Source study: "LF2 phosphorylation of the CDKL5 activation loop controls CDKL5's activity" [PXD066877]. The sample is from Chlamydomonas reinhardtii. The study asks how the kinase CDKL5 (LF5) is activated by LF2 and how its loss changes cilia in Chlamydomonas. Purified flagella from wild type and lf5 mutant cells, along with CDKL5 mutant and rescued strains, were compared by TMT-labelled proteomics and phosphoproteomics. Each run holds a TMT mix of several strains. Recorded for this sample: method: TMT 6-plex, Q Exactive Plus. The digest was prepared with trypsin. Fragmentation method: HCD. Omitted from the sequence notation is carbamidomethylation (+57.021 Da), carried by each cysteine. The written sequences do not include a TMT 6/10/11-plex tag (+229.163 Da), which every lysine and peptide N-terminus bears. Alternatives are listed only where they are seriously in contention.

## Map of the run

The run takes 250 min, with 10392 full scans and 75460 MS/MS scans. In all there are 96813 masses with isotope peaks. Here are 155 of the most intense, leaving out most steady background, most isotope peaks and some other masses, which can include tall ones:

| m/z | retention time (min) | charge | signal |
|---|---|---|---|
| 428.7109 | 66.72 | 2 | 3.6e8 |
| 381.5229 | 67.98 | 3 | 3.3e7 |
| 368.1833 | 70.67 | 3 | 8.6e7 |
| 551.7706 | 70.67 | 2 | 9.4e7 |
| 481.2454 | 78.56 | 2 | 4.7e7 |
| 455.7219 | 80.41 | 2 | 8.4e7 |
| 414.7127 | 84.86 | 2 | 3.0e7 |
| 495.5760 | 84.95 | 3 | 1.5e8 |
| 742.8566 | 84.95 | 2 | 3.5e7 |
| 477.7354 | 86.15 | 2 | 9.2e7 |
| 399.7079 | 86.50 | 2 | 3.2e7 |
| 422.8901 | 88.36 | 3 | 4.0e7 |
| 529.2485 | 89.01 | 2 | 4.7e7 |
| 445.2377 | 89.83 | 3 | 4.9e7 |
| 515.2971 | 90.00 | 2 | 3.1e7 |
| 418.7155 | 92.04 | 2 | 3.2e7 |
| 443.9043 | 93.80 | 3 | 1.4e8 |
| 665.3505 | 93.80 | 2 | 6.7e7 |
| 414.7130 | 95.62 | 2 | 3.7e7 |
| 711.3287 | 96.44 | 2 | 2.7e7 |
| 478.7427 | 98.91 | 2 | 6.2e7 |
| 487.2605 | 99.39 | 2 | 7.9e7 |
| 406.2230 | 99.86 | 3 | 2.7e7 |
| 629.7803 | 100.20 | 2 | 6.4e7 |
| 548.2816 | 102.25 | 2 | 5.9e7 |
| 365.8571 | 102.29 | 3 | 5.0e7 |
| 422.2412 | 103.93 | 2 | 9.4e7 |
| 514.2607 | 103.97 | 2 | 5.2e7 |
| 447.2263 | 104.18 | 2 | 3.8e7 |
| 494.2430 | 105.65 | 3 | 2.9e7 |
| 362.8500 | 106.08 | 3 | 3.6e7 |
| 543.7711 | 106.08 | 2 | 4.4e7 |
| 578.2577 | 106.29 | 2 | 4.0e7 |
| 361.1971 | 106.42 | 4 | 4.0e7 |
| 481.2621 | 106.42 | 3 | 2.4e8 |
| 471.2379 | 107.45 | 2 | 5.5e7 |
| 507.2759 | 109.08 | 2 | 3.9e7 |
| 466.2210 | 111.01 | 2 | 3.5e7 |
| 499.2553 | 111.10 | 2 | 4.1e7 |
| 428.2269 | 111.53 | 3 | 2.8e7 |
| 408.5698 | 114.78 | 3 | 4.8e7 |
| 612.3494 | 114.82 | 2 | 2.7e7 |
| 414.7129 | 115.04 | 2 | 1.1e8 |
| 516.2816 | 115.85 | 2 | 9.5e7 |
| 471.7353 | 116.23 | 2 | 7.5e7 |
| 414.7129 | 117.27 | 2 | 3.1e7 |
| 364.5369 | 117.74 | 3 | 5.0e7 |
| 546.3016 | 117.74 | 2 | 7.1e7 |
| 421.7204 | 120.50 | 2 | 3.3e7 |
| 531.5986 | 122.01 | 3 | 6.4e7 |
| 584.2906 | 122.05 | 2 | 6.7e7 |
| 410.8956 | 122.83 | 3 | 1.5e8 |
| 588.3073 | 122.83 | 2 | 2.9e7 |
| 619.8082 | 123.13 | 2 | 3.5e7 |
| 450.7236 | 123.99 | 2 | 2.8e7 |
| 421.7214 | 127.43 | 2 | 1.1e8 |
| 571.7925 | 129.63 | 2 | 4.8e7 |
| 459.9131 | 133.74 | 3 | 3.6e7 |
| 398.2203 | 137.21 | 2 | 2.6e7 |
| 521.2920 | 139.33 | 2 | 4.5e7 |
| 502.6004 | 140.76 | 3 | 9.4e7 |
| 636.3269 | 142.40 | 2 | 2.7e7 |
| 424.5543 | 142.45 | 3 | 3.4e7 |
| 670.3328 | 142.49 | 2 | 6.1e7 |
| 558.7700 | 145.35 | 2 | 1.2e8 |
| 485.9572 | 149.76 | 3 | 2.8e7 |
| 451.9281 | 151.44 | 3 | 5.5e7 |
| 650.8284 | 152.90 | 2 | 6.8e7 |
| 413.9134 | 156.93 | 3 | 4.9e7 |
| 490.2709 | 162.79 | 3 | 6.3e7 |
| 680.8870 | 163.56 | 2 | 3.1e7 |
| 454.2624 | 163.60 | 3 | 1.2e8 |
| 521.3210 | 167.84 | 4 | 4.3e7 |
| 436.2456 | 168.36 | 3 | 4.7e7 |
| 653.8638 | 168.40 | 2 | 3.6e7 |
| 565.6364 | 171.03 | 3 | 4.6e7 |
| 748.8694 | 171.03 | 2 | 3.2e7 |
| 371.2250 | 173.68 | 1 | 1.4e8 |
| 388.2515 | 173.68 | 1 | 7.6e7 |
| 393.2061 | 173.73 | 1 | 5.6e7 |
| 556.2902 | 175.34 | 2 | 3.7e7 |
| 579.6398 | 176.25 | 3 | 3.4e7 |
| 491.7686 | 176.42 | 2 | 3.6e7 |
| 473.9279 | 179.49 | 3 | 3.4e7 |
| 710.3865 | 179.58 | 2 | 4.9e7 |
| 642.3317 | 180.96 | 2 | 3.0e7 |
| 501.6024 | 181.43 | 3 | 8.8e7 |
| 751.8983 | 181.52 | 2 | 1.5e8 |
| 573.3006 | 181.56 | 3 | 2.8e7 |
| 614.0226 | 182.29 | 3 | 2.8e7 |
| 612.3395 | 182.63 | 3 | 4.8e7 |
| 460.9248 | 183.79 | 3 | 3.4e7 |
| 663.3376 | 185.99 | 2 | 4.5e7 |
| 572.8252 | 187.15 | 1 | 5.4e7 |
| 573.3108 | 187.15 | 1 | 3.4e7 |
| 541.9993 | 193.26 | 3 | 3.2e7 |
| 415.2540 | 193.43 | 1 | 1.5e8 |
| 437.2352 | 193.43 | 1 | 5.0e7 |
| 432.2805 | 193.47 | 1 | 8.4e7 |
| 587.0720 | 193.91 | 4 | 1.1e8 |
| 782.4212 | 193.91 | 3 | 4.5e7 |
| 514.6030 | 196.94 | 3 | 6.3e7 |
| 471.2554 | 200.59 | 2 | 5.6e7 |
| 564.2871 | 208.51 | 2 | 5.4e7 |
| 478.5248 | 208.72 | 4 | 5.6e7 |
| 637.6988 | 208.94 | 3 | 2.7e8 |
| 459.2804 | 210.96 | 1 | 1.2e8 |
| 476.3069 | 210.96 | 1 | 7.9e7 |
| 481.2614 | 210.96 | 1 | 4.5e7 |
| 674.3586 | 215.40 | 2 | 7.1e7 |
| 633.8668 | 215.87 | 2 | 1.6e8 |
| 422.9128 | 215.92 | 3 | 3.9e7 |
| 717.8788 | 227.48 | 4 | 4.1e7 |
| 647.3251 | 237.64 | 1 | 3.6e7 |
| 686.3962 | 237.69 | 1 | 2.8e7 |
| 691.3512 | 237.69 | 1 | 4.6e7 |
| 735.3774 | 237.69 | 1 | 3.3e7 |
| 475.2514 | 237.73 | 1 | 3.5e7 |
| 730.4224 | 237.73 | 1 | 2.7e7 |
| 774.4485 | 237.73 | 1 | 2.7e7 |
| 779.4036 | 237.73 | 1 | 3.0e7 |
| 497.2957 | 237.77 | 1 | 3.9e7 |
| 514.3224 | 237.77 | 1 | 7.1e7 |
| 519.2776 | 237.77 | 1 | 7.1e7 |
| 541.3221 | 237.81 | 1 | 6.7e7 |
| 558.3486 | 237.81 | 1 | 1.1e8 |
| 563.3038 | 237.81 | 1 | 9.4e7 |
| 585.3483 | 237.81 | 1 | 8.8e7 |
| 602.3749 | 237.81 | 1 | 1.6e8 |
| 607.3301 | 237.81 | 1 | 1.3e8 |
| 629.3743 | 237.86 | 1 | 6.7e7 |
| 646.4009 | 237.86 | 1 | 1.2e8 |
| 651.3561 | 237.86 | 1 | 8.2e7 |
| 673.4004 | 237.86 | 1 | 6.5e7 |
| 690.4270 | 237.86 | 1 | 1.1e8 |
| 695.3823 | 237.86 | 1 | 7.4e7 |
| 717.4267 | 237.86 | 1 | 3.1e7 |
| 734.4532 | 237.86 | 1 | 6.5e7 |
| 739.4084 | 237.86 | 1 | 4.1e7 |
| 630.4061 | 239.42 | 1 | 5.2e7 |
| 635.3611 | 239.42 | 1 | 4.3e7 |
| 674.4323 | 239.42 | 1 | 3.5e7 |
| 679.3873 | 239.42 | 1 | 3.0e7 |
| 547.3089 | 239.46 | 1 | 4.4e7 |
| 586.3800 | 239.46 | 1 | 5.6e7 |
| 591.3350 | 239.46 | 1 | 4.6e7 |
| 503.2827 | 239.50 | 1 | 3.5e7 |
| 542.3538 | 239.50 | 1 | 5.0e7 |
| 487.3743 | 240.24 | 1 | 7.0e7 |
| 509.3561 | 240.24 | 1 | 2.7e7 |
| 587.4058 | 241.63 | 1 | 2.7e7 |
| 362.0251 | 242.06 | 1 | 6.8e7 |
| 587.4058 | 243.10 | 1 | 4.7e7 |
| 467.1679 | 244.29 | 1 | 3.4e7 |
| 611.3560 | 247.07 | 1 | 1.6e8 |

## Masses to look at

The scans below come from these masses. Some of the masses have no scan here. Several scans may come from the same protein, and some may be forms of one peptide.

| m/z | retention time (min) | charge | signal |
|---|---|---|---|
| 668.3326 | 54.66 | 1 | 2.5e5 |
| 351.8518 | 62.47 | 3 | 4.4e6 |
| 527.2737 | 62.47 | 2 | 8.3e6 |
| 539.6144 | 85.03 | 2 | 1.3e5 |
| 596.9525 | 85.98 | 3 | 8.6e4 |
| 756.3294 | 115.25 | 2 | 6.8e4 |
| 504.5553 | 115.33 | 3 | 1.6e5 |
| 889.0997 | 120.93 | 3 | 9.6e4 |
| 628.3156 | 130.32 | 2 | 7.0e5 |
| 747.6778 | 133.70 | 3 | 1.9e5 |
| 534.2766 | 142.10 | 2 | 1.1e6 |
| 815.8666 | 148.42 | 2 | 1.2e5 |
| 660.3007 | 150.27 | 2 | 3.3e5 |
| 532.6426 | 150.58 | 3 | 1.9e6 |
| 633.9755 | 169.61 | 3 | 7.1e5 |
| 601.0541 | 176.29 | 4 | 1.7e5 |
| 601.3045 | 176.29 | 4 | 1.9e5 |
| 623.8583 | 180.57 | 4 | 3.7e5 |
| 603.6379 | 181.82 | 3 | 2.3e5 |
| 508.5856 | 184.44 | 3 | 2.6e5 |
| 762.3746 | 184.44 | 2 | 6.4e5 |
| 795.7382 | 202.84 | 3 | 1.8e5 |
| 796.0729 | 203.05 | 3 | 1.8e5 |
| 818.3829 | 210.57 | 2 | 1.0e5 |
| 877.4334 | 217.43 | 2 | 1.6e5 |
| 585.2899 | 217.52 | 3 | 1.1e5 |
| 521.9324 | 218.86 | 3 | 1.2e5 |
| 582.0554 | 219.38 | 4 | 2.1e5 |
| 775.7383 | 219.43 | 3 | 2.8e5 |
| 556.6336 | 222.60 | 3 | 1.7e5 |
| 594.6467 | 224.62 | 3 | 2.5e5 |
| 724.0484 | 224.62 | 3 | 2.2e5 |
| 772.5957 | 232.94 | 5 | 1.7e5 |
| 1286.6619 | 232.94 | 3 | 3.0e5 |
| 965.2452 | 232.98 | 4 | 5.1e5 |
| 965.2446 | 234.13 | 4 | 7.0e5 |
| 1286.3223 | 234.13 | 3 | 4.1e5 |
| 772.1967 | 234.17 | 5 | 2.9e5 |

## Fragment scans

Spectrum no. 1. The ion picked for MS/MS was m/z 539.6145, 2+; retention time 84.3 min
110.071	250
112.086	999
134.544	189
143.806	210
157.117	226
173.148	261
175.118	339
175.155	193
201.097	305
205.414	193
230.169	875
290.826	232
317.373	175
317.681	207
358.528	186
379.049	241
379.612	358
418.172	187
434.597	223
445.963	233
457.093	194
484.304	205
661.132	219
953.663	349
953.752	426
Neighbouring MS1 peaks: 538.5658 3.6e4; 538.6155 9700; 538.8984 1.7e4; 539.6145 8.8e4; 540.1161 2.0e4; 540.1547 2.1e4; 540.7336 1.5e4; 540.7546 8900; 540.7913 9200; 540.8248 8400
Best hit: no confident match

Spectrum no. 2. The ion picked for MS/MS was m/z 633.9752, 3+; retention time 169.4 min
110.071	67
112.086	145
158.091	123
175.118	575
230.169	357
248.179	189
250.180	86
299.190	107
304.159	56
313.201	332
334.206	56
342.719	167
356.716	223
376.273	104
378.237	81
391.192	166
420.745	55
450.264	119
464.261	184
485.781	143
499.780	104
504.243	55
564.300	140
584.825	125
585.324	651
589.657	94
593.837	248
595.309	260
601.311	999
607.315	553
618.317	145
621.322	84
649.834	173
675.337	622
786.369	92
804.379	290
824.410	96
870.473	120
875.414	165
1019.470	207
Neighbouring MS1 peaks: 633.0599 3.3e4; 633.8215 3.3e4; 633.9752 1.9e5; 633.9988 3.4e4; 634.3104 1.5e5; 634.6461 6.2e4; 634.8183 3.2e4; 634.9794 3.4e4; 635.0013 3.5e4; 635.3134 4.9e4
Best hit: LRGS(+79.97)SAGSAEGGGLSER
P(correct): 0.90
Alternatives: LRGSS(+79.97)AGSAEGGGLSER (0.10)
Protein: SAM domain-containing protein (CHLRE_01g004550v5, A0A2K3E531)
Labelled peaks for the first candidate:
  175.118 y1
  304.159 y2
  391.192 y3
  618.317 y6
  675.337 y7
  804.379 y8
  875.414 y9
  1019.470 y11
  250.180 b2²⁺
  158.091 y1-NH3
  786.369 y8-H2O
  313.201 b4-H3PO4²⁺
  356.716 b5-H3PO4²⁺
  420.745 b7-H3PO4²⁺
  464.261 b8-H3PO4²⁺
  504.243 b8-H2O²⁺
  499.780 b9-H3PO4²⁺
  564.300 b10-H3PO4²⁺
  621.322 b12-H3PO4²⁺
  649.834 b13-H3PO4²⁺
  601.311 p-H3PO4³⁺
  112.086 R-NH3 immonium
  230.169 intact tag

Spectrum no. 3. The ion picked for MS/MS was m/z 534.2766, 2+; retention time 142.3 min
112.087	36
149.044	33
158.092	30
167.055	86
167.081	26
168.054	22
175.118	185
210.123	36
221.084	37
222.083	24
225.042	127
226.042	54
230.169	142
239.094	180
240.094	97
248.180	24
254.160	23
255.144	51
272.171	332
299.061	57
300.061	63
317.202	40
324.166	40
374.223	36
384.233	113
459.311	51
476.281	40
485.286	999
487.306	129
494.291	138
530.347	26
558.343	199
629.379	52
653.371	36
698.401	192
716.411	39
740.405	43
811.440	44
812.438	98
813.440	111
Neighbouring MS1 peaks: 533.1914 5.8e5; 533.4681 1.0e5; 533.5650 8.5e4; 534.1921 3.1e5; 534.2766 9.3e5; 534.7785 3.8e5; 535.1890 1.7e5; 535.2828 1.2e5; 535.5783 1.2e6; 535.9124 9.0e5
Best hit: SGLAAS(+79.97)PR
P(correct): 0.99
Protein: TIR domain-containing protein (CHLRE_02g103800v5, A0A2K3E2G5)
Labelled peaks:
  175.118 y1
  272.171 y2
  317.202 b1
  374.223 b2
  487.306 b3
  558.343 b4
  629.379 b5
  158.092 y1-NH3
  254.160 y2-H2O
  255.144 y2-NH3
  653.371 y7-H3PO4
  698.401 b6-H3PO4
  459.311 a3
  530.347 a4
  485.286 p-H3PO4²⁺
  112.087 R-NH3 immonium
  230.169 intact tag

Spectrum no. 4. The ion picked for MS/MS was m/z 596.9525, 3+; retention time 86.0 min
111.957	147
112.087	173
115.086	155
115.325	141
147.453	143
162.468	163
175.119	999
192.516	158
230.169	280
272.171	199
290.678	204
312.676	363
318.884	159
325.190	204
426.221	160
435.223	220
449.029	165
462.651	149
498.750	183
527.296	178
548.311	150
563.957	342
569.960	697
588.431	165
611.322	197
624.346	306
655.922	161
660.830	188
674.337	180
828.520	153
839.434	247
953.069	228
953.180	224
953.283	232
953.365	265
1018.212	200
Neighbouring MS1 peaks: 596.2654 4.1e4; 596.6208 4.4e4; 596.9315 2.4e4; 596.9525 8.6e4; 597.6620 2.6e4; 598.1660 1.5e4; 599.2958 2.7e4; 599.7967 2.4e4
Best hit: no peptide assigned

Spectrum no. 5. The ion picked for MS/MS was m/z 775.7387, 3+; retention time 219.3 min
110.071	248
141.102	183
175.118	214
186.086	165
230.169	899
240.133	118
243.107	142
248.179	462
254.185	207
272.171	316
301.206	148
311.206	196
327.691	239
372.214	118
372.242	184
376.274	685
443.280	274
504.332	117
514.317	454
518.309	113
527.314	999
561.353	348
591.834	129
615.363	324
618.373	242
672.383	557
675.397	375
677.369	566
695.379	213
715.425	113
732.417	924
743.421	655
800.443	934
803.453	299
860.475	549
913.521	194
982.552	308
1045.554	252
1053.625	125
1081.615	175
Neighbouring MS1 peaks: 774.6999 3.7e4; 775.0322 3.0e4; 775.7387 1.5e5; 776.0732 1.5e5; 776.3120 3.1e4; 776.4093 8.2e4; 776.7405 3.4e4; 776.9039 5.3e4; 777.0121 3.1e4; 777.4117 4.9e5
Best hit: AAAATGAGLS(+79.97)VTGQGAGGGGQK
P(correct): 0.95
Protein: Dynein regulatory complex subunit 2 (DRC2, A8JB22)
Labelled peaks:
  376.274 y1
  504.332 y2
  561.353 y3
  618.373 y4
  675.397 y5
  732.417 y6
  803.453 y7
  860.475 y8
  1045.554 y10
  301.206 b1
  372.242 b2
  443.280 b3
  514.317 b4
  615.363 b5
  672.383 b6
  743.421 b7
  800.443 b8
  913.521 b9
  982.552 b10-H3PO4
  1081.615 b11-H3PO4
  715.425 a7
  186.086 internal GQ
  243.107 internal GQG
  230.169 intact tag

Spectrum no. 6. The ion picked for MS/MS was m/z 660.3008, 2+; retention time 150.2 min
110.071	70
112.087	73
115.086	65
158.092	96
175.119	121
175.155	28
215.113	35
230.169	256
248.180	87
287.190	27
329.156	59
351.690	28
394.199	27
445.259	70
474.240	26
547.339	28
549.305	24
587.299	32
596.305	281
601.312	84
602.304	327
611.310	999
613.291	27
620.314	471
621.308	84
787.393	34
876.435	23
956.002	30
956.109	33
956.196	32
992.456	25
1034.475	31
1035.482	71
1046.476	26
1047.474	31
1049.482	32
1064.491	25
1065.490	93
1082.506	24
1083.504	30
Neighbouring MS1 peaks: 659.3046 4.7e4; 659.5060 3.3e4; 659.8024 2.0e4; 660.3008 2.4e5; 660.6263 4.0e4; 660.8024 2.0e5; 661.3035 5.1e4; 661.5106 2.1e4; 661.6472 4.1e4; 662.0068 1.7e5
Best hit: GGTSS(+79.97)FGAGGGR
P(correct): 0.50
Alternatives: GGTS(+79.97)SFGAGGGR (0.45)
Protein: Uncharacterized protein (CHLRE_12g486700v5, A0A2K3D2E6)
Labelled peaks for the first candidate:
  175.119 y1
  474.240 y6
  621.308 y7
  287.190 b1
  445.259 b3
  158.092 y1-NH3
  215.113 y2-NH3
  329.156 y4-NH3
  601.312 b5-H3PO4
  876.435 b8-H3PO4
  611.310 p-H3PO4²⁺
  112.087 R-NH3 immonium
  230.169 intact tag

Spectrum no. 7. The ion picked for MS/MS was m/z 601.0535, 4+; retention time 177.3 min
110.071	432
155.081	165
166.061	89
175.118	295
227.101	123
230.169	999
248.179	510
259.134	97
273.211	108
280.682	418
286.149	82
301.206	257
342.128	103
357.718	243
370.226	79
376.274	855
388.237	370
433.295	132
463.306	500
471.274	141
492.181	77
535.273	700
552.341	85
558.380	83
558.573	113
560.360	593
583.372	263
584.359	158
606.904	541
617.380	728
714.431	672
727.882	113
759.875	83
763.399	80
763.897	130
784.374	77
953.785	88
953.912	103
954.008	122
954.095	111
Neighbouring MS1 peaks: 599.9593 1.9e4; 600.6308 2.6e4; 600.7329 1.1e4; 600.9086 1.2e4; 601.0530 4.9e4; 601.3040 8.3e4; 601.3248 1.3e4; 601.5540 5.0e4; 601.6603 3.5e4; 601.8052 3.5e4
Best hit: ASM(+15.99)PEDS(+79.97)SKEAPGPSK
P(correct): 0.60
Alternatives: ASM(+15.99)PEDSS(+79.97)KEAPGPSK (0.40)
Protein: Dynein regulatory complex subunit 2 (DRC2, A8JB22)
Labelled peaks for the first candidate:
  376.274 y1
  463.306 y2
  560.360 y3
  280.682 y3²⁺
  617.380 y4
  714.431 y5
  357.718 y5²⁺
  763.399 y10²⁺
  301.206 b1
  388.237 b2
  535.273 b3
  370.226 b2-H2O
  471.274 b3-CH4SO
  759.875 b10-H3PO4²⁺
  273.211 a1
  155.081 internal PG
  227.101 internal PE
  342.128 internal PED
  230.169 intact tag
  763.897 y10²⁺ iso1

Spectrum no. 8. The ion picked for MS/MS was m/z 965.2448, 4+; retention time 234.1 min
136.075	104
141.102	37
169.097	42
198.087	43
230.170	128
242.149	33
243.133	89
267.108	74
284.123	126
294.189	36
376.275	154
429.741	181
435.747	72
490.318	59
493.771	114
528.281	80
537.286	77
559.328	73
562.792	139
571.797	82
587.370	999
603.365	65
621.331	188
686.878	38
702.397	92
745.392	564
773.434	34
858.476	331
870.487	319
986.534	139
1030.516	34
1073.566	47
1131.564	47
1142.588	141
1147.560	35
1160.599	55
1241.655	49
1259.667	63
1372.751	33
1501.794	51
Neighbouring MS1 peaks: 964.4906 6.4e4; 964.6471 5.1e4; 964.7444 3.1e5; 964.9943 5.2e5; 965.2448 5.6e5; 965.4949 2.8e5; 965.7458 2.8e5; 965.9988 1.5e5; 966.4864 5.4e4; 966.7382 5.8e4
Best hit: ITDADIQSSVLEIM(+15.99)GQNVSTTYITCPADPNK as its M+2 isotope
P(correct): 0.95
Protein: Cilia- and flagella-associated protein 20 (CFAP20, A8IU92)
Labelled peaks:
  376.275 y1
  490.318 y2
  587.370 y3
  294.189 y3²⁺
  702.397 y4
  773.434 y5
  870.487 y6
  435.747 y6²⁺
  1030.516 y7
  1131.564 y8
  559.328 b3
  745.392 b5
  858.476 b6
  986.534 b7
  1073.566 b8
  1160.599 b9
  1259.667 b10
  1372.751 b11
  1501.794 b12
  1142.588 b9-H2O
  1241.655 b10-H2O
  141.102 internal PA-CO
  169.097 internal PA
  242.149 internal IQ
  243.133 internal LE
  284.123 internal PAD
  136.075 Y immonium
  230.170 intact tag

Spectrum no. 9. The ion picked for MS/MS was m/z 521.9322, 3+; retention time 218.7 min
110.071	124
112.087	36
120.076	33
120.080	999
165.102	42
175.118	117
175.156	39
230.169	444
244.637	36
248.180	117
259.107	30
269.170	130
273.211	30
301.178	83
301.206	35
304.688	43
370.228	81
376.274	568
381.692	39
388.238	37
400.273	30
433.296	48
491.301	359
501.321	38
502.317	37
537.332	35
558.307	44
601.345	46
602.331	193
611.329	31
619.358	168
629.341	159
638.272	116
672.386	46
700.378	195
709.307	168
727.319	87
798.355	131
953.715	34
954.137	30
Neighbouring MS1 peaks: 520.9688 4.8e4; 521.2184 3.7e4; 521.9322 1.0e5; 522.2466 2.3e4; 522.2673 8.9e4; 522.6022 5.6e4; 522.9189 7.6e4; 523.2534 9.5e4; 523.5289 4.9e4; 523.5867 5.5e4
Best hit: AST(+79.97)SAAFQDK
P(correct): 0.70
Alternatives: AS(+79.97)TSAAFQDK (0.20); ASTS(+79.97)AAFQDK (0.05)
Protein: Uncharacterized protein (CHLRE_12g486700v5, A0A2K3D2E6)
Labelled peaks for the first candidate:
  376.274 y1
  491.301 y2
  619.358 y3
  301.206 b1
  388.238 b2
  727.319 b5
  798.355 b6
  601.345 y3-H2O
  602.331 y3-NH3
  301.178 y3-H2O²⁺
  370.228 b2-H2O
  558.307 b4-H3PO4
  638.272 b4-H2O
  629.341 b5-H3PO4
  709.307 b5-H2O
  700.378 b6-H3PO4
  273.211 a1
  120.080 F immonium
  230.169 intact tag

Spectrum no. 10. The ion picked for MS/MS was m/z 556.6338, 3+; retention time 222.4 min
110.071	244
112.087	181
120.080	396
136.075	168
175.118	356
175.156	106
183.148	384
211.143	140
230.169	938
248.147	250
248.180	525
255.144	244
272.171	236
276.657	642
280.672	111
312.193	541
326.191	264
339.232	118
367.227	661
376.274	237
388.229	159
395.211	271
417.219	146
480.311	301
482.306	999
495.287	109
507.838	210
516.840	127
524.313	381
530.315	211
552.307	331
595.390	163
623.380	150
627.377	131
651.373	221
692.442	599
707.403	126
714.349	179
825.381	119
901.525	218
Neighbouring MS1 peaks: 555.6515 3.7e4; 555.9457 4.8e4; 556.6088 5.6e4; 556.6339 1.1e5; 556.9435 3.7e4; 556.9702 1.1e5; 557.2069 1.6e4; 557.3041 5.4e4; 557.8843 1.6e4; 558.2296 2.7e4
Best hit: HQGVSS(+79.97)APLPLPR
P(correct): 0.70
Alternatives: HQGVS(+79.97)SAPLPLPR (0.30)
Protein: Protein kinase domain-containing protein (CHLRE_03g205950v5, A0A2K3DZ05)
Labelled peaks for the first candidate:
  175.118 y1
  272.171 y2
  482.306 y4
  595.390 y5
  692.442 y6
  367.227 b1
  495.287 b2
  248.147 b2²⁺
  552.307 b3
  276.657 b3²⁺
  651.373 b4
  326.191 b4²⁺
  255.144 y2-NH3
  339.232 a1
  524.313 a3
  623.380 a4
  183.148 internal PL-CO
  211.143 internal PL
  110.071 H immonium
  112.087 R-NH3 immonium
  230.169 intact tag

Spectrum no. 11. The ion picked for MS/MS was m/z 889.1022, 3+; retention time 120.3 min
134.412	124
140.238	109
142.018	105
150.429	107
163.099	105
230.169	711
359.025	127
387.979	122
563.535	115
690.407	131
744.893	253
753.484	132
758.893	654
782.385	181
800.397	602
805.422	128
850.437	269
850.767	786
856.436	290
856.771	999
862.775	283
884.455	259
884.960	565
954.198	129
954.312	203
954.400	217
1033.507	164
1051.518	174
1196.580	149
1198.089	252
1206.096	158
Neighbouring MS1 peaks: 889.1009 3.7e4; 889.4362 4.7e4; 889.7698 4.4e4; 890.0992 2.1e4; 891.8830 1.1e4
Best hit: no confident match

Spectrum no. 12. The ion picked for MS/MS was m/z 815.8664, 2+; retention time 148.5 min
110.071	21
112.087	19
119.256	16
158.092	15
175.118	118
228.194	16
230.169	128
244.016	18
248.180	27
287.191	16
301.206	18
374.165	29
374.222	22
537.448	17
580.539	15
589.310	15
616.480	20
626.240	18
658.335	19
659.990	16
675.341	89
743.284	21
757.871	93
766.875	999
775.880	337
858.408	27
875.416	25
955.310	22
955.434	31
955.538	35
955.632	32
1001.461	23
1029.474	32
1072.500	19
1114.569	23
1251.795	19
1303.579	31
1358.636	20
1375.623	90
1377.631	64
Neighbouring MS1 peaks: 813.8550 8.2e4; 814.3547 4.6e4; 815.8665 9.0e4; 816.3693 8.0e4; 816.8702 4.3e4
Compared with scan 2, this peptide measures about 269.19 Da lighter. The peaks in common include scan 2's y1, y7 and y9.
Best hit: GSSAGS(+79.97)AEGGGLSER
P(correct): 0.98
Protein: SAM domain-containing protein (CHLRE_01g004550v5, A0A2K3E531)
Labelled peaks:
  175.118 y1
  675.341 y7
  875.416 y9
  287.191 b1
  374.222 b2
  589.310 b5
  158.092 y1-NH3
  374.165 y3-NH3
  1001.461 y11-H3PO4
  1072.500 y12-H3PO4
  658.335 b6-H3PO4
  858.408 b8-H3PO4
  1029.474 b11-H3PO4
  1358.636 b14-H3PO4
  766.875 p-H3PO4²⁺
  112.087 R-NH3 immonium
  230.169 intact tag

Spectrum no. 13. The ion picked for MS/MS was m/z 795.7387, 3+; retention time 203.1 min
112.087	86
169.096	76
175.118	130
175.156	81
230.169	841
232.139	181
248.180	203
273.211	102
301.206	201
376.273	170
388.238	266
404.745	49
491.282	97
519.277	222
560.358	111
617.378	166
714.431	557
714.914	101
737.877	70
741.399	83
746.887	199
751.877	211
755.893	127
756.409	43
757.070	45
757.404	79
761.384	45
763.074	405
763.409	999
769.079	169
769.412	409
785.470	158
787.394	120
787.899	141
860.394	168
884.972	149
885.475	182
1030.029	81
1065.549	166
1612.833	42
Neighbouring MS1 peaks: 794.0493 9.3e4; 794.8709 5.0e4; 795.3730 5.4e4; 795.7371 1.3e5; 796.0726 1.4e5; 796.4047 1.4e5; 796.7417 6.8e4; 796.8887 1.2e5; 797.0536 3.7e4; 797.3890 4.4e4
Best hit: ASMPEDSS(+79.97)KEAPGPSK
P(correct): 0.65
Alternatives: ASMPEDS(+79.97)SKEAPGPSK (0.35)
Protein: Dynein regulatory complex subunit 2 (DRC2, A8JB22)
Labelled peaks for the first candidate:
  376.273 y1
  560.358 y3
  617.378 y4
  714.431 y5
  785.470 y6
  301.206 b1
  388.238 b2
  519.277 b3
  860.394 b6
  884.972 y13-H3PO4²⁺
  751.877 b10-H3PO4²⁺
  787.394 b11-H3PO4²⁺
  273.211 a1
  491.282 a3
  763.074 p-H3PO4³⁺
  169.096 internal AP
  230.169 intact tag
  763.409 p-H3PO4³⁺ iso1
  787.899 b11-H3PO4²⁺ iso1
  885.475 y13-H3PO4²⁺ iso1

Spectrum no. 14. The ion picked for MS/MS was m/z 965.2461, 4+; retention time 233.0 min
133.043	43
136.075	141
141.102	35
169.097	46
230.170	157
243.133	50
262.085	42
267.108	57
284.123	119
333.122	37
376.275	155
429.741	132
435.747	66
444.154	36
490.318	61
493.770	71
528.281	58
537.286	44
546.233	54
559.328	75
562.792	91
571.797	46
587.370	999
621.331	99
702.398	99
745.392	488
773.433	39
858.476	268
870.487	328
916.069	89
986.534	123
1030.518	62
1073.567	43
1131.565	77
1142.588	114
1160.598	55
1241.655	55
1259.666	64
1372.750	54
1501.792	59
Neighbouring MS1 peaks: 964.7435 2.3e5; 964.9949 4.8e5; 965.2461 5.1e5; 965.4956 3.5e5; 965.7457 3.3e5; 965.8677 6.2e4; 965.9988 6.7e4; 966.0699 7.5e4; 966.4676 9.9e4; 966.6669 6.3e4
Best hit: ITDADIQSSVLEIM(+15.99)GQNVSTTYITCPADPNK as its M+2 isotope
P(correct): 0.95
Protein: Cilia- and flagella-associated protein 20 (CFAP20, A8IU92)
Labelled peaks:
  376.275 y1
  490.318 y2
  587.370 y3
  702.398 y4
  773.433 y5
  870.487 y6
  435.747 y6²⁺
  1030.518 y7
  1131.565 y8
  559.328 b3
  745.392 b5
  858.476 b6
  986.534 b7
  1073.567 b8
  1160.598 b9
  1259.666 b10
  1372.750 b11
  1501.792 b12
  1142.588 b9-H2O
  1241.655 b10-H2O
  141.102 internal PA-CO
  169.097 internal PA
  243.133 internal LE
  262.085 internal TC
  284.123 internal PAD
  333.122 internal M(+15.99)GQ
  444.154 internal CPAD
  133.043 C(cam) immonium
  136.075 Y immonium
  230.170 intact tag

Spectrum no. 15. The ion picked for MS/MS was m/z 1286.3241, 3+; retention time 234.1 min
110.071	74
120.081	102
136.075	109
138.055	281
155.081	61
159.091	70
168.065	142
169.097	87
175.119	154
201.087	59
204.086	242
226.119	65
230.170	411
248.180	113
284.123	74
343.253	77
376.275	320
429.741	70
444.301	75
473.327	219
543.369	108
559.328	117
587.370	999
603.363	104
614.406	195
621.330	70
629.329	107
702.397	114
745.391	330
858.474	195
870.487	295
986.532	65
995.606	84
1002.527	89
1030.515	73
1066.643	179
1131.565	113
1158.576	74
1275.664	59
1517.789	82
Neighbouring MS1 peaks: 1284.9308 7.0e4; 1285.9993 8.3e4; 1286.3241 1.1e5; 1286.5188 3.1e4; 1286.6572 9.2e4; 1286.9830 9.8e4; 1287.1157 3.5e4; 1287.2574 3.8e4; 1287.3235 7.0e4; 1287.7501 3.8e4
Best hit: ITDADIQSSVLEIM(+15.99)GQNVSTTYITCPADPNK as its M+1 isotope
P(correct): 0.85
Alternatives: something else (0.15)
Protein: Cilia- and flagella-associated protein 20 (CFAP20, A8IU92)
Labelled peaks:
  376.275 y1
  587.370 y3
  702.397 y4
  870.487 y6
  1030.515 y7
  1131.565 y8
  343.253 b1
  444.301 b2
  559.328 b3
  745.391 b5
  858.474 b6
  986.532 b7
  169.097 internal PA
  284.123 internal PAD
  136.075 Y immonium
  230.170 intact tag

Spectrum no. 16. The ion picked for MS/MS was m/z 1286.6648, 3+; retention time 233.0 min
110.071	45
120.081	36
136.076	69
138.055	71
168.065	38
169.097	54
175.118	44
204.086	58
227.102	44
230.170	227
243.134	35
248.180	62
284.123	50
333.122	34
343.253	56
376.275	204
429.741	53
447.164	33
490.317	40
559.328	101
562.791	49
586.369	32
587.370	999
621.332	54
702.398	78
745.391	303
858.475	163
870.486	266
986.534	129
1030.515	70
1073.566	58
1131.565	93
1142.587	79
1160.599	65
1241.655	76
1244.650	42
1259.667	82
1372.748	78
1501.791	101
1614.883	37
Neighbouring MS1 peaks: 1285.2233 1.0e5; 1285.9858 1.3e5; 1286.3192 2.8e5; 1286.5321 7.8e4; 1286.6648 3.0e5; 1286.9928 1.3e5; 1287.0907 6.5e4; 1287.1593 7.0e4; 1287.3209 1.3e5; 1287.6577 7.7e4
Best hit: ITDADIQSSVLEIM(+15.99)GQNVSTTYITCPADPNK as its M+2 isotope
P(correct): 0.80
Alternatives: ITDADIQSSVLEIM(+15.99)GQN(+0.98)VSTTYITCPADPNK as its M+1 isotope (0.05)
Protein: Cilia- and flagella-associated protein 20 (CFAP20, A8IU92)
Labelled peaks for the first candidate:
  376.275 y1
  490.317 y2
  587.370 y3
  702.398 y4
  870.486 y6
  1030.515 y7
  1131.565 y8
  1244.650 y9
  343.253 b1
  559.328 b3
  745.391 b5
  858.475 b6
  986.534 b7
  1073.566 b8
  1160.599 b9
  1259.667 b10
  1372.748 b11
  1501.791 b12
  1614.883 b13
  1142.587 b9-H2O
  1241.655 b10-H2O
  169.097 internal PA
  243.134 internal LE
  284.123 internal PAD
  333.122 internal M(+15.99)GQ
  447.164 internal M(+15.99)GQN
  136.076 Y immonium
  230.170 intact tag

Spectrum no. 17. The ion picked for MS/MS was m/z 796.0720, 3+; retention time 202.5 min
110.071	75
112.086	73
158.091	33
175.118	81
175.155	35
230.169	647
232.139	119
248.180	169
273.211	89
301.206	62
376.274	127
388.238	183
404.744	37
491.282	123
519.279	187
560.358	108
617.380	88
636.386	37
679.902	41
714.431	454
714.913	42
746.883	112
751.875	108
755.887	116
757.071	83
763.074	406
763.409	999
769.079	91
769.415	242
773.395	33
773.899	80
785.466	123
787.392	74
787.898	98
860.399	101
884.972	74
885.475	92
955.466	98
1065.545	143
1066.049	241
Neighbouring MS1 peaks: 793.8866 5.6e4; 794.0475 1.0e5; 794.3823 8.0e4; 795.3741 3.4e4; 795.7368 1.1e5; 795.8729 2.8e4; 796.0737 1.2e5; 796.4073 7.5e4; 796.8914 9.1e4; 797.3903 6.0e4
Best hit: ASMPEDS(+79.97)SKEAPGPSK as its M+1 isotope
P(correct): 0.75
Alternatives: ASMPEDSS(+79.97)KEAPGPSK as its M+1 isotope (0.25)
Protein: Dynein regulatory complex subunit 2 (DRC2, A8JB22)
Labelled peaks for the first candidate:
  376.274 y1
  560.358 y3
  617.380 y4
  714.431 y5
  785.466 y6
  636.386 y8²⁺
  679.902 y9²⁺
  763.409 y10²⁺
  301.206 b1
  388.238 b2
  519.279 b3
  860.399 b6
  884.972 y13-H3PO4²⁺
  751.875 b10-H3PO4²⁺
  787.392 b11-H3PO4²⁺
  273.211 a1
  491.282 a3
  763.074 p-H3PO4³⁺
  230.169 intact tag
  787.898 b11-H3PO4²⁺ iso1
  885.475 y13-H3PO4²⁺ iso1

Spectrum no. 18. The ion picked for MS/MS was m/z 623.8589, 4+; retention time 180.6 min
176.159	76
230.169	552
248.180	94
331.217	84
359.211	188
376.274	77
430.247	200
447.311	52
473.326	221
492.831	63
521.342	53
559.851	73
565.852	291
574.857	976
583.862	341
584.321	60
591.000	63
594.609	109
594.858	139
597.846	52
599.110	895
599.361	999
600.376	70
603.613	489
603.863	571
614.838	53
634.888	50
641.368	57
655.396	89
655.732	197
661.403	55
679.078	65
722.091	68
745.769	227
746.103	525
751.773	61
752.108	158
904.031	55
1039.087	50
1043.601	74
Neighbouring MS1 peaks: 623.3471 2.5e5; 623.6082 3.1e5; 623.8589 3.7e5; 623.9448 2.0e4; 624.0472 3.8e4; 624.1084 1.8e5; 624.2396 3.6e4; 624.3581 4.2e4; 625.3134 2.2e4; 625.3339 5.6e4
Best hit: EAPGPSKS(+79.97)SAGPGKPK as its M+1 isotope
P(correct): 0.70
Alternatives: EAPGPS(+79.97)KSSAGPGKPK as its M+1 isotope (0.20)
Protein: Dynein regulatory complex subunit 2 (DRC2, A8JB22)
Labelled peaks for the first candidate:
  376.274 y1
  473.326 y2
  492.831 y5²⁺
  521.342 y6²⁺
  600.376 y8²⁺
  359.211 b1
  430.247 b2
  584.321 b4
  634.888 y9-H3PO4²⁺
  597.846 b8-H3PO4²⁺
  331.217 a1
  599.110 p-H3PO4⁴⁺
  230.169 intact tag
  599.361 p-H3PO4⁴⁺ iso1

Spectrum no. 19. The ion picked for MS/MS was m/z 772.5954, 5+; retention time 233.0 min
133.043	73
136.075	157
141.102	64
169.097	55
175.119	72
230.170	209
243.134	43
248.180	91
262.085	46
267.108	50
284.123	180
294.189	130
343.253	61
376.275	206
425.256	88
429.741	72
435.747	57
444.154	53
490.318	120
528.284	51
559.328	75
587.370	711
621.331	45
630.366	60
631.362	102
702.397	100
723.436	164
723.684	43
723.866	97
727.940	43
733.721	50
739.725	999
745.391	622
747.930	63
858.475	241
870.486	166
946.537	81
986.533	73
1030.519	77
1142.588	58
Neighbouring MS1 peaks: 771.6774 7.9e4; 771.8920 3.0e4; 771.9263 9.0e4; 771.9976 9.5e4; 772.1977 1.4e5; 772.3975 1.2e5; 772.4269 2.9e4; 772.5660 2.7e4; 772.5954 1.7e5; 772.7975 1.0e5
Best hit: ITDADIQSSVLEIM(+15.99)GQNVSTTYITCPADPNK as its M+3 isotope
P(correct): 0.80
Alternatives: ITDADIQSSVLEIM(+15.99)GQN(+0.98)VSTTYITCPADPNK as its M+2 isotope (0.05)
Protein: Cilia- and flagella-associated protein 20 (CFAP20, A8IU92)
Labelled peaks for the first candidate:
  376.275 y1
  490.318 y2
  587.370 y3
  294.189 y3²⁺
  702.397 y4
  870.486 y6
  435.747 y6²⁺
  1030.519 y7
  343.253 b1
  559.328 b3
  630.366 b4
  745.391 b5
  858.475 b6
  986.533 b7
  1142.588 b9-H2O
  141.102 internal PA-CO
  169.097 internal PA
  243.134 internal LE
  262.085 internal TC
  284.123 internal PAD
  444.154 internal CPAD
  133.043 C(cam) immonium
  136.075 Y immonium
  230.170 intact tag

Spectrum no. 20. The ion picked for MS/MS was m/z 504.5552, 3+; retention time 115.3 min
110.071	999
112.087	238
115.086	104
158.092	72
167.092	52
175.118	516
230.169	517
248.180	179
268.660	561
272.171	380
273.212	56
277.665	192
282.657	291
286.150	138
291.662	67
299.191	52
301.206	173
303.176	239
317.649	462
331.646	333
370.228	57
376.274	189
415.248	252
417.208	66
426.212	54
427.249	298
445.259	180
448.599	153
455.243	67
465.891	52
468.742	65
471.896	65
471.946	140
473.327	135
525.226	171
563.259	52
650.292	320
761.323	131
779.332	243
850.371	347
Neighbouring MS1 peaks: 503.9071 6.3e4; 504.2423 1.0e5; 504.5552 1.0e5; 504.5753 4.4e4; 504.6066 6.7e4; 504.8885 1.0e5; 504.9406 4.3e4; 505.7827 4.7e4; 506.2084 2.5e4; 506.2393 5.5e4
Best hit: S(+79.97)AGHAESMEQR
P(correct): 0.99
Protein: Uncharacterized protein (CHLRE_12g486700v5, A0A2K3D2E6)
Labelled peaks:
  175.118 y1
  303.176 y2
  563.259 y4
  650.292 y5
  779.332 y6
  850.371 y7
  525.226 b3
  331.646 b4²⁺
  158.092 y1-NH3
  286.150 y2-NH3
  761.323 y6-H2O
  370.228 b2-H3PO4
  427.249 b3-H3PO4
  282.657 b4-H3PO4²⁺
  426.212 b7-H3PO4²⁺
  471.896 p-H3PO4³⁺
  110.071 H immonium
  112.087 R-NH3 immonium
  230.169 intact tag

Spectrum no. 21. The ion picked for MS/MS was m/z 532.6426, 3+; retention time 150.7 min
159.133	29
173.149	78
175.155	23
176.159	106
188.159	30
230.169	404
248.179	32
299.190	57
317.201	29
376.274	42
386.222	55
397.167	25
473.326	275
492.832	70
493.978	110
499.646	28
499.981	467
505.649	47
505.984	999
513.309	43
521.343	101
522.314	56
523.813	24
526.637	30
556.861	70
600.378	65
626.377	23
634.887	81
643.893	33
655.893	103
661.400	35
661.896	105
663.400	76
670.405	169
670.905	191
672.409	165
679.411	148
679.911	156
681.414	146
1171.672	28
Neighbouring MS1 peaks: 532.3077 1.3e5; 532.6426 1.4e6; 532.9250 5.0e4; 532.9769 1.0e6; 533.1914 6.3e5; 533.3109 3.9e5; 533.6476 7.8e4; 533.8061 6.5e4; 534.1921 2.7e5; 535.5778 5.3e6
Best hit: S(+79.97)SAGPGKPK
P(correct): 0.80
Alternatives: SS(+79.97)AGPGKPK (0.15)
Protein: Dynein regulatory complex subunit 2 (DRC2, A8JB22)
Labelled peaks for the first candidate:
  376.274 y1
  473.326 y2
  492.832 y5²⁺
  521.343 y6²⁺
  556.861 y7²⁺
  600.378 y8²⁺
  397.167 b1
  386.222 b2-H3PO4
  513.309 b7-H3PO4²⁺
  499.981 p-H3PO4³⁺
  526.637 p-H2O³⁺
  230.169 intact tag

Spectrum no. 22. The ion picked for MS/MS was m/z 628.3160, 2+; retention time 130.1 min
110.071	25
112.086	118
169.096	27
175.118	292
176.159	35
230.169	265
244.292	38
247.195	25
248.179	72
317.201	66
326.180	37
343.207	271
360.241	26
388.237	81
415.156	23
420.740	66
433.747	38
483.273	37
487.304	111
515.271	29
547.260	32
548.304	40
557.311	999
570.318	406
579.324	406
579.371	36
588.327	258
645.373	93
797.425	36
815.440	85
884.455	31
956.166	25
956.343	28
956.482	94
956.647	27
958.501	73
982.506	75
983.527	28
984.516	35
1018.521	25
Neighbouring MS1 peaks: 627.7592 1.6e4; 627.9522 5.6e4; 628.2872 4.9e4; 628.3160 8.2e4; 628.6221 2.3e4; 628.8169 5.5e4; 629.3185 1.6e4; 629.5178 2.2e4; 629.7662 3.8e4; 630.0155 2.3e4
Best hit: SAVTGTS(+79.97)PAR
P(correct): 0.90
Alternatives: SAVTGT(+79.97)SPAR (0.05)
Protein: TIR domain-containing protein (CHLRE_02g103800v5, A0A2K3E2G5)
Labelled peaks for the first candidate:
  175.118 y1
  343.207 y3
  317.201 b1
  388.237 b2
  487.304 b3
  645.373 b5
  326.180 y3-NH3
  815.440 b7-H3PO4
  983.527 b9-H3PO4
  360.241 a2
  579.324 p-H3PO4²⁺
  112.086 R-NH3 immonium
  230.169 intact tag

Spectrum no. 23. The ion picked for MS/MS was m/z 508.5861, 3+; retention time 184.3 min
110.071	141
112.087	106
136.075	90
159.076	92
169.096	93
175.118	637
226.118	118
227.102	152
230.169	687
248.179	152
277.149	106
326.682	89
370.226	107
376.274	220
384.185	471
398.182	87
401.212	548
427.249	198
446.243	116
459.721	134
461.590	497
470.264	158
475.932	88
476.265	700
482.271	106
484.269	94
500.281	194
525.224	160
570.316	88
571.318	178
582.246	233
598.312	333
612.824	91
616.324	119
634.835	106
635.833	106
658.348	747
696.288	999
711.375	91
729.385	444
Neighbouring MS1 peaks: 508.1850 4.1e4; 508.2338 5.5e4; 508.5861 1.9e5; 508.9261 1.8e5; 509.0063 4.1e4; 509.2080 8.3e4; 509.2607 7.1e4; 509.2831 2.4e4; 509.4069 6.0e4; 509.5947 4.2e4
Best hit: S(+79.97)AGGNVASAVPER
P(correct): 0.99
Protein: Protein kinase domain-containing protein (CHLRE_03g205950v5, A0A2K3DZ05)
Labelled peaks:
  175.118 y1
  401.212 y3
  500.281 y4
  571.318 y5
  658.348 y6
  729.385 y7
  525.224 b3
  582.246 b4
  696.288 b5
  384.185 y3-NH3
  482.271 y4-H2O
  711.375 y7-H2O
  370.226 b2-H3PO4
  427.249 b3-H3PO4
  484.269 b4-H3PO4
  598.312 b5-H3PO4
  159.076 internal AS
  227.102 internal PE
  112.087 R-NH3 immonium
  230.169 intact tag

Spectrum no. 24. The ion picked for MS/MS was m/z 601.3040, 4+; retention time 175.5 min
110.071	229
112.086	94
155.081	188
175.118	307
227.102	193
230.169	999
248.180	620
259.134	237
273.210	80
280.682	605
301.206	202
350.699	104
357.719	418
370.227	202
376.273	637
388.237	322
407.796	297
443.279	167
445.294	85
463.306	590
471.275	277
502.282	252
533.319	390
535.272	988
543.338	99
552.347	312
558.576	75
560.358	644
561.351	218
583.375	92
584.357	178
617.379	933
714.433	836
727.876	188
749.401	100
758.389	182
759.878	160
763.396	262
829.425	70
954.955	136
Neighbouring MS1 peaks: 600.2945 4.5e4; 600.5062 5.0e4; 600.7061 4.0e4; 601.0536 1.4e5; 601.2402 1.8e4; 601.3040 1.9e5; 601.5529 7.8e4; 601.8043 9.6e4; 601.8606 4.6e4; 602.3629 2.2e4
Best hit: ASM(+15.99)PEDS(+79.97)SKEAPGPSK as its M+1 isotope
P(correct): 0.55
Alternatives: ASM(+15.99)PEDSS(+79.97)KEAPGPSK as its M+1 isotope (0.40)
Protein: Dynein regulatory complex subunit 2 (DRC2, A8JB22)
Labelled peaks for the first candidate:
  376.273 y1
  463.306 y2
  560.358 y3
  280.682 y3²⁺
  617.379 y4
  714.433 y5
  357.719 y5²⁺
  763.396 y10²⁺
  301.206 b1
  388.237 b2
  535.272 b3
  445.294 y2-H2O
  370.227 b2-H2O
  471.275 b3-CH4SO
  759.878 b10-H3PO4²⁺
  273.210 a1
  155.081 internal PG
  227.102 internal PE
  230.169 intact tag

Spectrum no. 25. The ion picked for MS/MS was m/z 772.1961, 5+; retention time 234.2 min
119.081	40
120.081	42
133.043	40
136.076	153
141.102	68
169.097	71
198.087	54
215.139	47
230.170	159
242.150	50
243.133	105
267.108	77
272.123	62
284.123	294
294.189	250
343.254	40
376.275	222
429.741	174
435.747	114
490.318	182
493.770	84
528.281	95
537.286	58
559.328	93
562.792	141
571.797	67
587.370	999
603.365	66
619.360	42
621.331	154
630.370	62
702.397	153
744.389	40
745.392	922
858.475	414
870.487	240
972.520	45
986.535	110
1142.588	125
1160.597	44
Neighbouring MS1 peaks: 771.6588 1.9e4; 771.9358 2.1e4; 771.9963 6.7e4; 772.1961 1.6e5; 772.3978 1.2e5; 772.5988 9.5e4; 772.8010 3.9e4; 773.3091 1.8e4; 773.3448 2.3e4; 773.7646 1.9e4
Best hit: ITDADIQSSVLEIM(+15.99)GQNVSTTYITCPADPNK as its M+1 isotope
P(correct): 0.85
Alternatives: something else (0.15)
Protein: Cilia- and flagella-associated protein 20 (CFAP20, A8IU92)
Labelled peaks:
  376.275 y1
  490.318 y2
  587.370 y3
  294.189 y3²⁺
  702.397 y4
  870.487 y6
  435.747 y6²⁺
  343.254 b1
  559.328 b3
  630.370 b4
  745.392 b5
  858.475 b6
  986.535 b7
  1160.597 b9
  1142.588 b9-H2O
  141.102 internal PA-CO
  169.097 internal PA
  215.139 internal IT
  242.150 internal IQ
  243.133 internal LE
  284.123 internal PAD
  133.043 C(cam) immonium
  136.076 Y immonium
  230.170 intact tag

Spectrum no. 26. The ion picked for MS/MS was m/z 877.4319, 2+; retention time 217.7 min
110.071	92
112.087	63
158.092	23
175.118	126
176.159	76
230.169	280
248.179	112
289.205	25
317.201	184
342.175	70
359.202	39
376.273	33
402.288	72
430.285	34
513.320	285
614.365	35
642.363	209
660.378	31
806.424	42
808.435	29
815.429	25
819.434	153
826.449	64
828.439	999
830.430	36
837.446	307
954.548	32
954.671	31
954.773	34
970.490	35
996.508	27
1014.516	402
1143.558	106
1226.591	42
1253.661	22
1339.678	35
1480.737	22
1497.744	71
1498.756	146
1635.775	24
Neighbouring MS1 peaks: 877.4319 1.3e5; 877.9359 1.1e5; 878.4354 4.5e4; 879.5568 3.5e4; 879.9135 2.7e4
Best hit: SLT(+79.97)EPSPSSVTPSR
P(correct): 0.99
Protein: Protein kinase domain-containing protein (CHLRE_03g205950v5, A0A2K3DZ05)
Labelled peaks:
  175.118 y1
  359.202 y3
  830.430 y8
  1014.516 y10
  1143.558 y11
  317.201 b1
  430.285 b2
  158.092 y1-NH3
  342.175 y3-NH3
  996.508 y10-H2O
  1226.591 y12-H3PO4
  1339.678 y13-H3PO4
  513.320 b3-H3PO4
  642.363 b4-H3PO4
  826.449 b6-H3PO4
  289.205 a1
  402.288 a2
  828.439 p-H3PO4²⁺
  112.087 R-NH3 immonium
  230.169 intact tag

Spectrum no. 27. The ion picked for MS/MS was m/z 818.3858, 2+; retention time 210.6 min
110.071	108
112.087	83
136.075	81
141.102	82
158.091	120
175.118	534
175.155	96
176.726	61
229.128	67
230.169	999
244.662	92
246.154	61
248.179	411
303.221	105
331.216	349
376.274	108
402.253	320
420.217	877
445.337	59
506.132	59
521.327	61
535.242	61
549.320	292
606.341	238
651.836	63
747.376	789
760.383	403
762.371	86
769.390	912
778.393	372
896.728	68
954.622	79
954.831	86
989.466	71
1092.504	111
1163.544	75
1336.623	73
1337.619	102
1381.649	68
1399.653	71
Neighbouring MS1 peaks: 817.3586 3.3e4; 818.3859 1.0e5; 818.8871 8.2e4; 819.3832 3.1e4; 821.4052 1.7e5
Best hit: TAFGTS(+79.97)GAVDSSAR
P(correct): 0.55
Alternatives: TAFGT(+79.97)SGAVDSSAR (0.35)
Protein: SAM domain-containing protein (CHLRE_01g004550v5, A0A2K3E531)
Labelled peaks for the first candidate:
  175.118 y1
  246.154 y2
  420.217 y4
  535.242 y5
  762.371 y8
  331.216 b1
  402.253 b2
  549.320 b3
  606.341 b4
  158.091 y1-NH3
  229.128 y2-NH3
  989.466 y11-H3PO4
  303.221 a1
  521.327 a3
  769.390 p-H3PO4²⁺
  112.087 R-NH3 immonium
  230.169 intact tag

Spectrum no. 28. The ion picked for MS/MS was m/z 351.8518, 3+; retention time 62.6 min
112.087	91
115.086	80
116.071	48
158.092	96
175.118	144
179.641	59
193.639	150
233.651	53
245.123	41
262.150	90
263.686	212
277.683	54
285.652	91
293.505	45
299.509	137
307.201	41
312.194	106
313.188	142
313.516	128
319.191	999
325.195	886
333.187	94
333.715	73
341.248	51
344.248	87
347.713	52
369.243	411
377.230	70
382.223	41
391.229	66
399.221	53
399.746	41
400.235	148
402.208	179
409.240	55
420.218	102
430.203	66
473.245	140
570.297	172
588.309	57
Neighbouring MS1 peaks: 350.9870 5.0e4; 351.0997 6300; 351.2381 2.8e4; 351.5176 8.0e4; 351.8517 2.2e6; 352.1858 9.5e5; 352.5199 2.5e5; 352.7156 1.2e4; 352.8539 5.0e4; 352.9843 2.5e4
Best hit: RPAS(+79.97)ASR
P(correct): 0.98
Protein: SAM domain-containing protein (CHLRE_01g004550v5, A0A2K3E531)
Labelled peaks:
  175.118 y1
  262.150 y2
  333.187 y3
  193.639 b1²⁺
  277.683 b3²⁺
  158.092 y1-NH3
  245.123 y2-NH3
  402.208 y4-H3PO4
  473.245 y5-H3PO4
  570.297 y6-H3PO4
  285.652 y6-H3PO4²⁺
  233.651 b2-NH3²⁺
  312.194 b4-H3PO4²⁺
  347.713 b5-H3PO4²⁺
  391.229 b6-H3PO4²⁺
  319.191 p-H3PO4³⁺
  112.087 R-NH3 immonium

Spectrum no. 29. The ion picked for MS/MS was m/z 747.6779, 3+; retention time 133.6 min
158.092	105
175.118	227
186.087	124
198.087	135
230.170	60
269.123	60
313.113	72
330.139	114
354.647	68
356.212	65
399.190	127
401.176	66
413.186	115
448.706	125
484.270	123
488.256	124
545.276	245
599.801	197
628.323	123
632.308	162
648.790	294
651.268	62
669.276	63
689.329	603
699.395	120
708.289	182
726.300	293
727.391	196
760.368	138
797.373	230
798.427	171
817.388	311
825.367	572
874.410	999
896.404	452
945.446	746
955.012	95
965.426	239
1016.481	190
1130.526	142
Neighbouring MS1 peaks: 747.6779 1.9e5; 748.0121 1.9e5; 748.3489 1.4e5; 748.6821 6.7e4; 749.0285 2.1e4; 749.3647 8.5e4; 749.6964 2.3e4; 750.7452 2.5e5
Best hit: GS(+79.97)QSGVASQNAAGGAGSGGGAQR
P(correct): 0.99
Protein: Kinesin-like protein KIN-8B (CHLRE_13g602400v5, A0A2K3D1C7)
Labelled peaks:
  175.118 y1
  488.256 y5
  545.276 y6
  632.308 y7
  689.329 y8
  760.368 y9
  817.388 y10
  874.410 y11
  945.446 y12
  1016.481 y13
  1130.526 y14
  669.276 b4
  726.300 b5
  825.367 b6
  896.404 b7
  158.092 y1-NH3
  356.212 b2-H3PO4
  484.270 b3-H3PO4
  651.268 b4-H2O
  628.323 b5-H3PO4
  708.289 b5-H2O
  727.391 b6-H3PO4
  798.427 b7-H3PO4
  965.426 b8-H2O
  797.373 a6
  186.087 internal NA
  330.139 internal SQN
  401.176 internal ASQN
  230.170 intact tag

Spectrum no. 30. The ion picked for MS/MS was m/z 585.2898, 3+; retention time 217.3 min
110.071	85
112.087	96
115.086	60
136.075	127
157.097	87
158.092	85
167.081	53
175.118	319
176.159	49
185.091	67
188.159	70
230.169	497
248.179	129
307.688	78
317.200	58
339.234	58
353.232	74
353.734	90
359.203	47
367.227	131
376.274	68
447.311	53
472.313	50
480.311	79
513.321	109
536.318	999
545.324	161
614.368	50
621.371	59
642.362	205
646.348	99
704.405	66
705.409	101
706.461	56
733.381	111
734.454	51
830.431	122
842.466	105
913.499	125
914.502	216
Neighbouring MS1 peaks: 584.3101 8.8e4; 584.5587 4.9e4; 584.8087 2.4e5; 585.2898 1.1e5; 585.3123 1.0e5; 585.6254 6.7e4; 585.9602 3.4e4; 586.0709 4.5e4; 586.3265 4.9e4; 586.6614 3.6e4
The same neutral mass as scan 26, in a different charge state and at about the same time. The peaks in common include scan 26's b1, y1, y3 and y8.
Best hit: SLT(+79.97)EPSPSSVTPSR
P(correct): 0.65
Alternatives: SLTEPS(+79.97)PSSVTPSR (0.35)
Protein: Protein kinase domain-containing protein (CHLRE_03g205950v5, A0A2K3DZ05)
Labelled peaks for the first candidate:
  175.118 y1
  359.203 y3
  646.348 y6
  733.381 y7
  830.431 y8
  317.200 b1
  158.092 y1-NH3
  513.321 b3-H3PO4
  642.362 b4-H3PO4
  112.087 R-NH3 immonium
  230.169 intact tag

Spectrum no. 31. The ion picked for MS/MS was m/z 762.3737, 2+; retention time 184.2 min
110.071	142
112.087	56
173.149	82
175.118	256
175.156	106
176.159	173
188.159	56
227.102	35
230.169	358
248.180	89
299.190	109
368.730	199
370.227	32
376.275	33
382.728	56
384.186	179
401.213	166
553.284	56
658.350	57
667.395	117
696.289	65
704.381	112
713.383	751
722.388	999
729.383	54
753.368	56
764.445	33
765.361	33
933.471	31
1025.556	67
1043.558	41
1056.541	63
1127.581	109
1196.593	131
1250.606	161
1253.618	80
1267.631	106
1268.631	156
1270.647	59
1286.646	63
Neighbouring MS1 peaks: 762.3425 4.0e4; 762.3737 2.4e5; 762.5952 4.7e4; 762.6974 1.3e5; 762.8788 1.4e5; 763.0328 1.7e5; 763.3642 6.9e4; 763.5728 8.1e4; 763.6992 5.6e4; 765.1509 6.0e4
The same neutral mass as scan 23, in a different charge state and at about the same time. Recurring here: that scan's b5, y1, y3, y6 and y7.
Best hit: S(+79.97)AGGNVASAVPER
P(correct): 0.99
Protein: Protein kinase domain-containing protein (CHLRE_03g205950v5, A0A2K3DZ05)
Labelled peaks:
  175.118 y1
  401.213 y3
  658.350 y6
  729.383 y7
  1056.541 y11
  1127.581 y12
  696.289 b5
  384.186 y3-NH3
  370.227 b2-H3PO4
  1025.556 b10-H3PO4
  713.383 p-H3PO4²⁺
  753.368 p-H2O²⁺
  112.087 R-NH3 immonium
  230.169 intact tag

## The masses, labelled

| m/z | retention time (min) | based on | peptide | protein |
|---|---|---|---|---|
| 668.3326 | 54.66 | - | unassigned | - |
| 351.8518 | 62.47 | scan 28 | RPAS(+79.97)ASR | SAM domain-containing protein (A0A2K3E531) |
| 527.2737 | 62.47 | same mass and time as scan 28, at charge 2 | RPAS(+79.97)ASR | SAM domain-containing protein (A0A2K3E531) |
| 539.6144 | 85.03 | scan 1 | unassigned | - |
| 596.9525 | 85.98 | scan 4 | unassigned | - |
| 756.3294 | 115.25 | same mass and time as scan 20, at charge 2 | S(+79.97)AGHAESMEQR | Uncharacterized protein (A0A2K3D2E6) |
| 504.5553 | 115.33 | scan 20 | S(+79.97)AGHAESMEQR | Uncharacterized protein (A0A2K3D2E6) |
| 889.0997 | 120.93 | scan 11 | unassigned | - |
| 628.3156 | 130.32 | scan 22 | SAVTGTS(+79.97)PAR (site uncertain) | TIR domain-containing protein (A0A2K3E2G5) |
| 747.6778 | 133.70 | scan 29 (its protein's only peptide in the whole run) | GS(+79.97)QSGVASQNAAGGAGSGGGAQR | Kinesin-like protein KIN-8B (A0A2K3D1C7) (rests on one peptide) |
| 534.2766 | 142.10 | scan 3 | SGLAAS(+79.97)PR | TIR domain-containing protein (A0A2K3E2G5) |
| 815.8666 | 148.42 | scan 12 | GSSAGS(+79.97)AEGGGLSER | SAM domain-containing protein (A0A2K3E531) |
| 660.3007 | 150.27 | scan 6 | GGTSS(+79.97)FGAGGGR (site uncertain) | Uncharacterized protein (A0A2K3D2E6) |
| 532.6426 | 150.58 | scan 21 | S(+79.97)SAGPGKPK (site uncertain) | DRC2 |
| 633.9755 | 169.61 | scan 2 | LRGS(+79.97)SAGSAEGGGLSER (site uncertain) | SAM domain-containing protein (A0A2K3E531) |
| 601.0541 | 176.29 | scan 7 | ASM(+15.99)PEDS(+79.97)SKEAPGPSK (site uncertain) | DRC2 |
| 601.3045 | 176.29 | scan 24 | ASM(+15.99)PEDS(+79.97)SKEAPGPSK as its M+1 isotope (site uncertain) | DRC2 |
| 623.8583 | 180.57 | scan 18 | EAPGPSKS(+79.97)SAGPGKPK as its M+1 isotope (site uncertain) | DRC2 |
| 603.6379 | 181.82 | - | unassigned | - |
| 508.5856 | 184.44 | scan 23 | S(+79.97)AGGNVASAVPER | Protein kinase domain-containing protein (A0A2K3DZ05) |
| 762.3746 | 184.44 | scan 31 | S(+79.97)AGGNVASAVPER | Protein kinase domain-containing protein (A0A2K3DZ05) |
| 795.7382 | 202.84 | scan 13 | ASMPEDSS(+79.97)KEAPGPSK (site uncertain) | DRC2 |
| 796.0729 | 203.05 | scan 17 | ASMPEDS(+79.97)SKEAPGPSK as its M+1 isotope (site uncertain) | DRC2 |
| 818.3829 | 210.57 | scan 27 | TAFGTS(+79.97)GAVDSSAR (site uncertain) | SAM domain-containing protein (A0A2K3E531) |
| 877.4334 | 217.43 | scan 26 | SLT(+79.97)EPSPSSVTPSR | Protein kinase domain-containing protein (A0A2K3DZ05) |
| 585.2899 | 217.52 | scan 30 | SLT(+79.97)EPSPSSVTPSR (site uncertain) | Protein kinase domain-containing protein (A0A2K3DZ05) |
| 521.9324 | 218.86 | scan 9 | AST(+79.97)SAAFQDK (site uncertain) | Uncharacterized protein (A0A2K3D2E6) |
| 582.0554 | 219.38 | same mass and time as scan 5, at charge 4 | AAAATGAGLS(+79.97)VTGQGAGGGGQK | DRC2 |
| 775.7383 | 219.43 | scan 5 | AAAATGAGLS(+79.97)VTGQGAGGGGQK | DRC2 |
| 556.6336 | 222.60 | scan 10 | HQGVSS(+79.97)APLPLPR (site uncertain) | Protein kinase domain-containing protein (A0A2K3DZ05) |
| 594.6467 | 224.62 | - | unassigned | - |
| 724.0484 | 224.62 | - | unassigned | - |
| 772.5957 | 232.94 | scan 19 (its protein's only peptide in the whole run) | ITDADIQSSVLEIM(+15.99)GQNVSTTYITCPADPNK as its M+3 isotope (uncertain) | CFAP20 (rests on one peptide) |
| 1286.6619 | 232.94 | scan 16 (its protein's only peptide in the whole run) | ITDADIQSSVLEIM(+15.99)GQNVSTTYITCPADPNK as its M+2 isotope (uncertain) | CFAP20 (rests on one peptide) |
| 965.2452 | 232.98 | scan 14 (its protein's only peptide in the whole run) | ITDADIQSSVLEIM(+15.99)GQNVSTTYITCPADPNK as its M+2 isotope | CFAP20 (rests on one peptide) |
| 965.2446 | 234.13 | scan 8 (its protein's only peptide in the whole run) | ITDADIQSSVLEIM(+15.99)GQNVSTTYITCPADPNK as its M+2 isotope | CFAP20 (rests on one peptide) |
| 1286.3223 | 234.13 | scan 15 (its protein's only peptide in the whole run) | ITDADIQSSVLEIM(+15.99)GQNVSTTYITCPADPNK as its M+1 isotope | CFAP20 (rests on one peptide) |
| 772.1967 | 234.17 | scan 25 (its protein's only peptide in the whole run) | ITDADIQSSVLEIM(+15.99)GQNVSTTYITCPADPNK as its M+1 isotope | CFAP20 (rests on one peptide) |

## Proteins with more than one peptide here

- Scans 2, 12, 27 and 28: 4 peptides of SAM domain-containing protein (CHLRE_01g004550v5, A0A2K3E531). These scans cover residues 764-770, 843-856 and 1195-1211 of its 1306 residues.
- Scans 3 and 22: 2 peptides of TIR domain-containing protein (CHLRE_02g103800v5, A0A2K3E2G5). These scans cover residues 1454-1461 and 1760-1769 of its 1779 residues.
- Scans 5, 7, 13, 17, 18, 21 and 24: 4 peptides of Dynein regulatory complex subunit 2 (DRC2, A8JB22). These scans cover residues 414-438 and 540-561 of its 573 residues.
- Scans 6, 9 and 20: 3 peptides of Uncharacterized protein (CHLRE_12g486700v5, A0A2K3D2E6). These scans cover residues 129-138, 224-235 and 344-354 of its 384 residues.
- Scans 10, 23, 26, 30 and 31: 3 peptides of Protein kinase domain-containing protein (CHLRE_03g205950v5, A0A2K3DZ05). These scans cover residues 25-38, 442-454 and 489-501 of its 512 residues.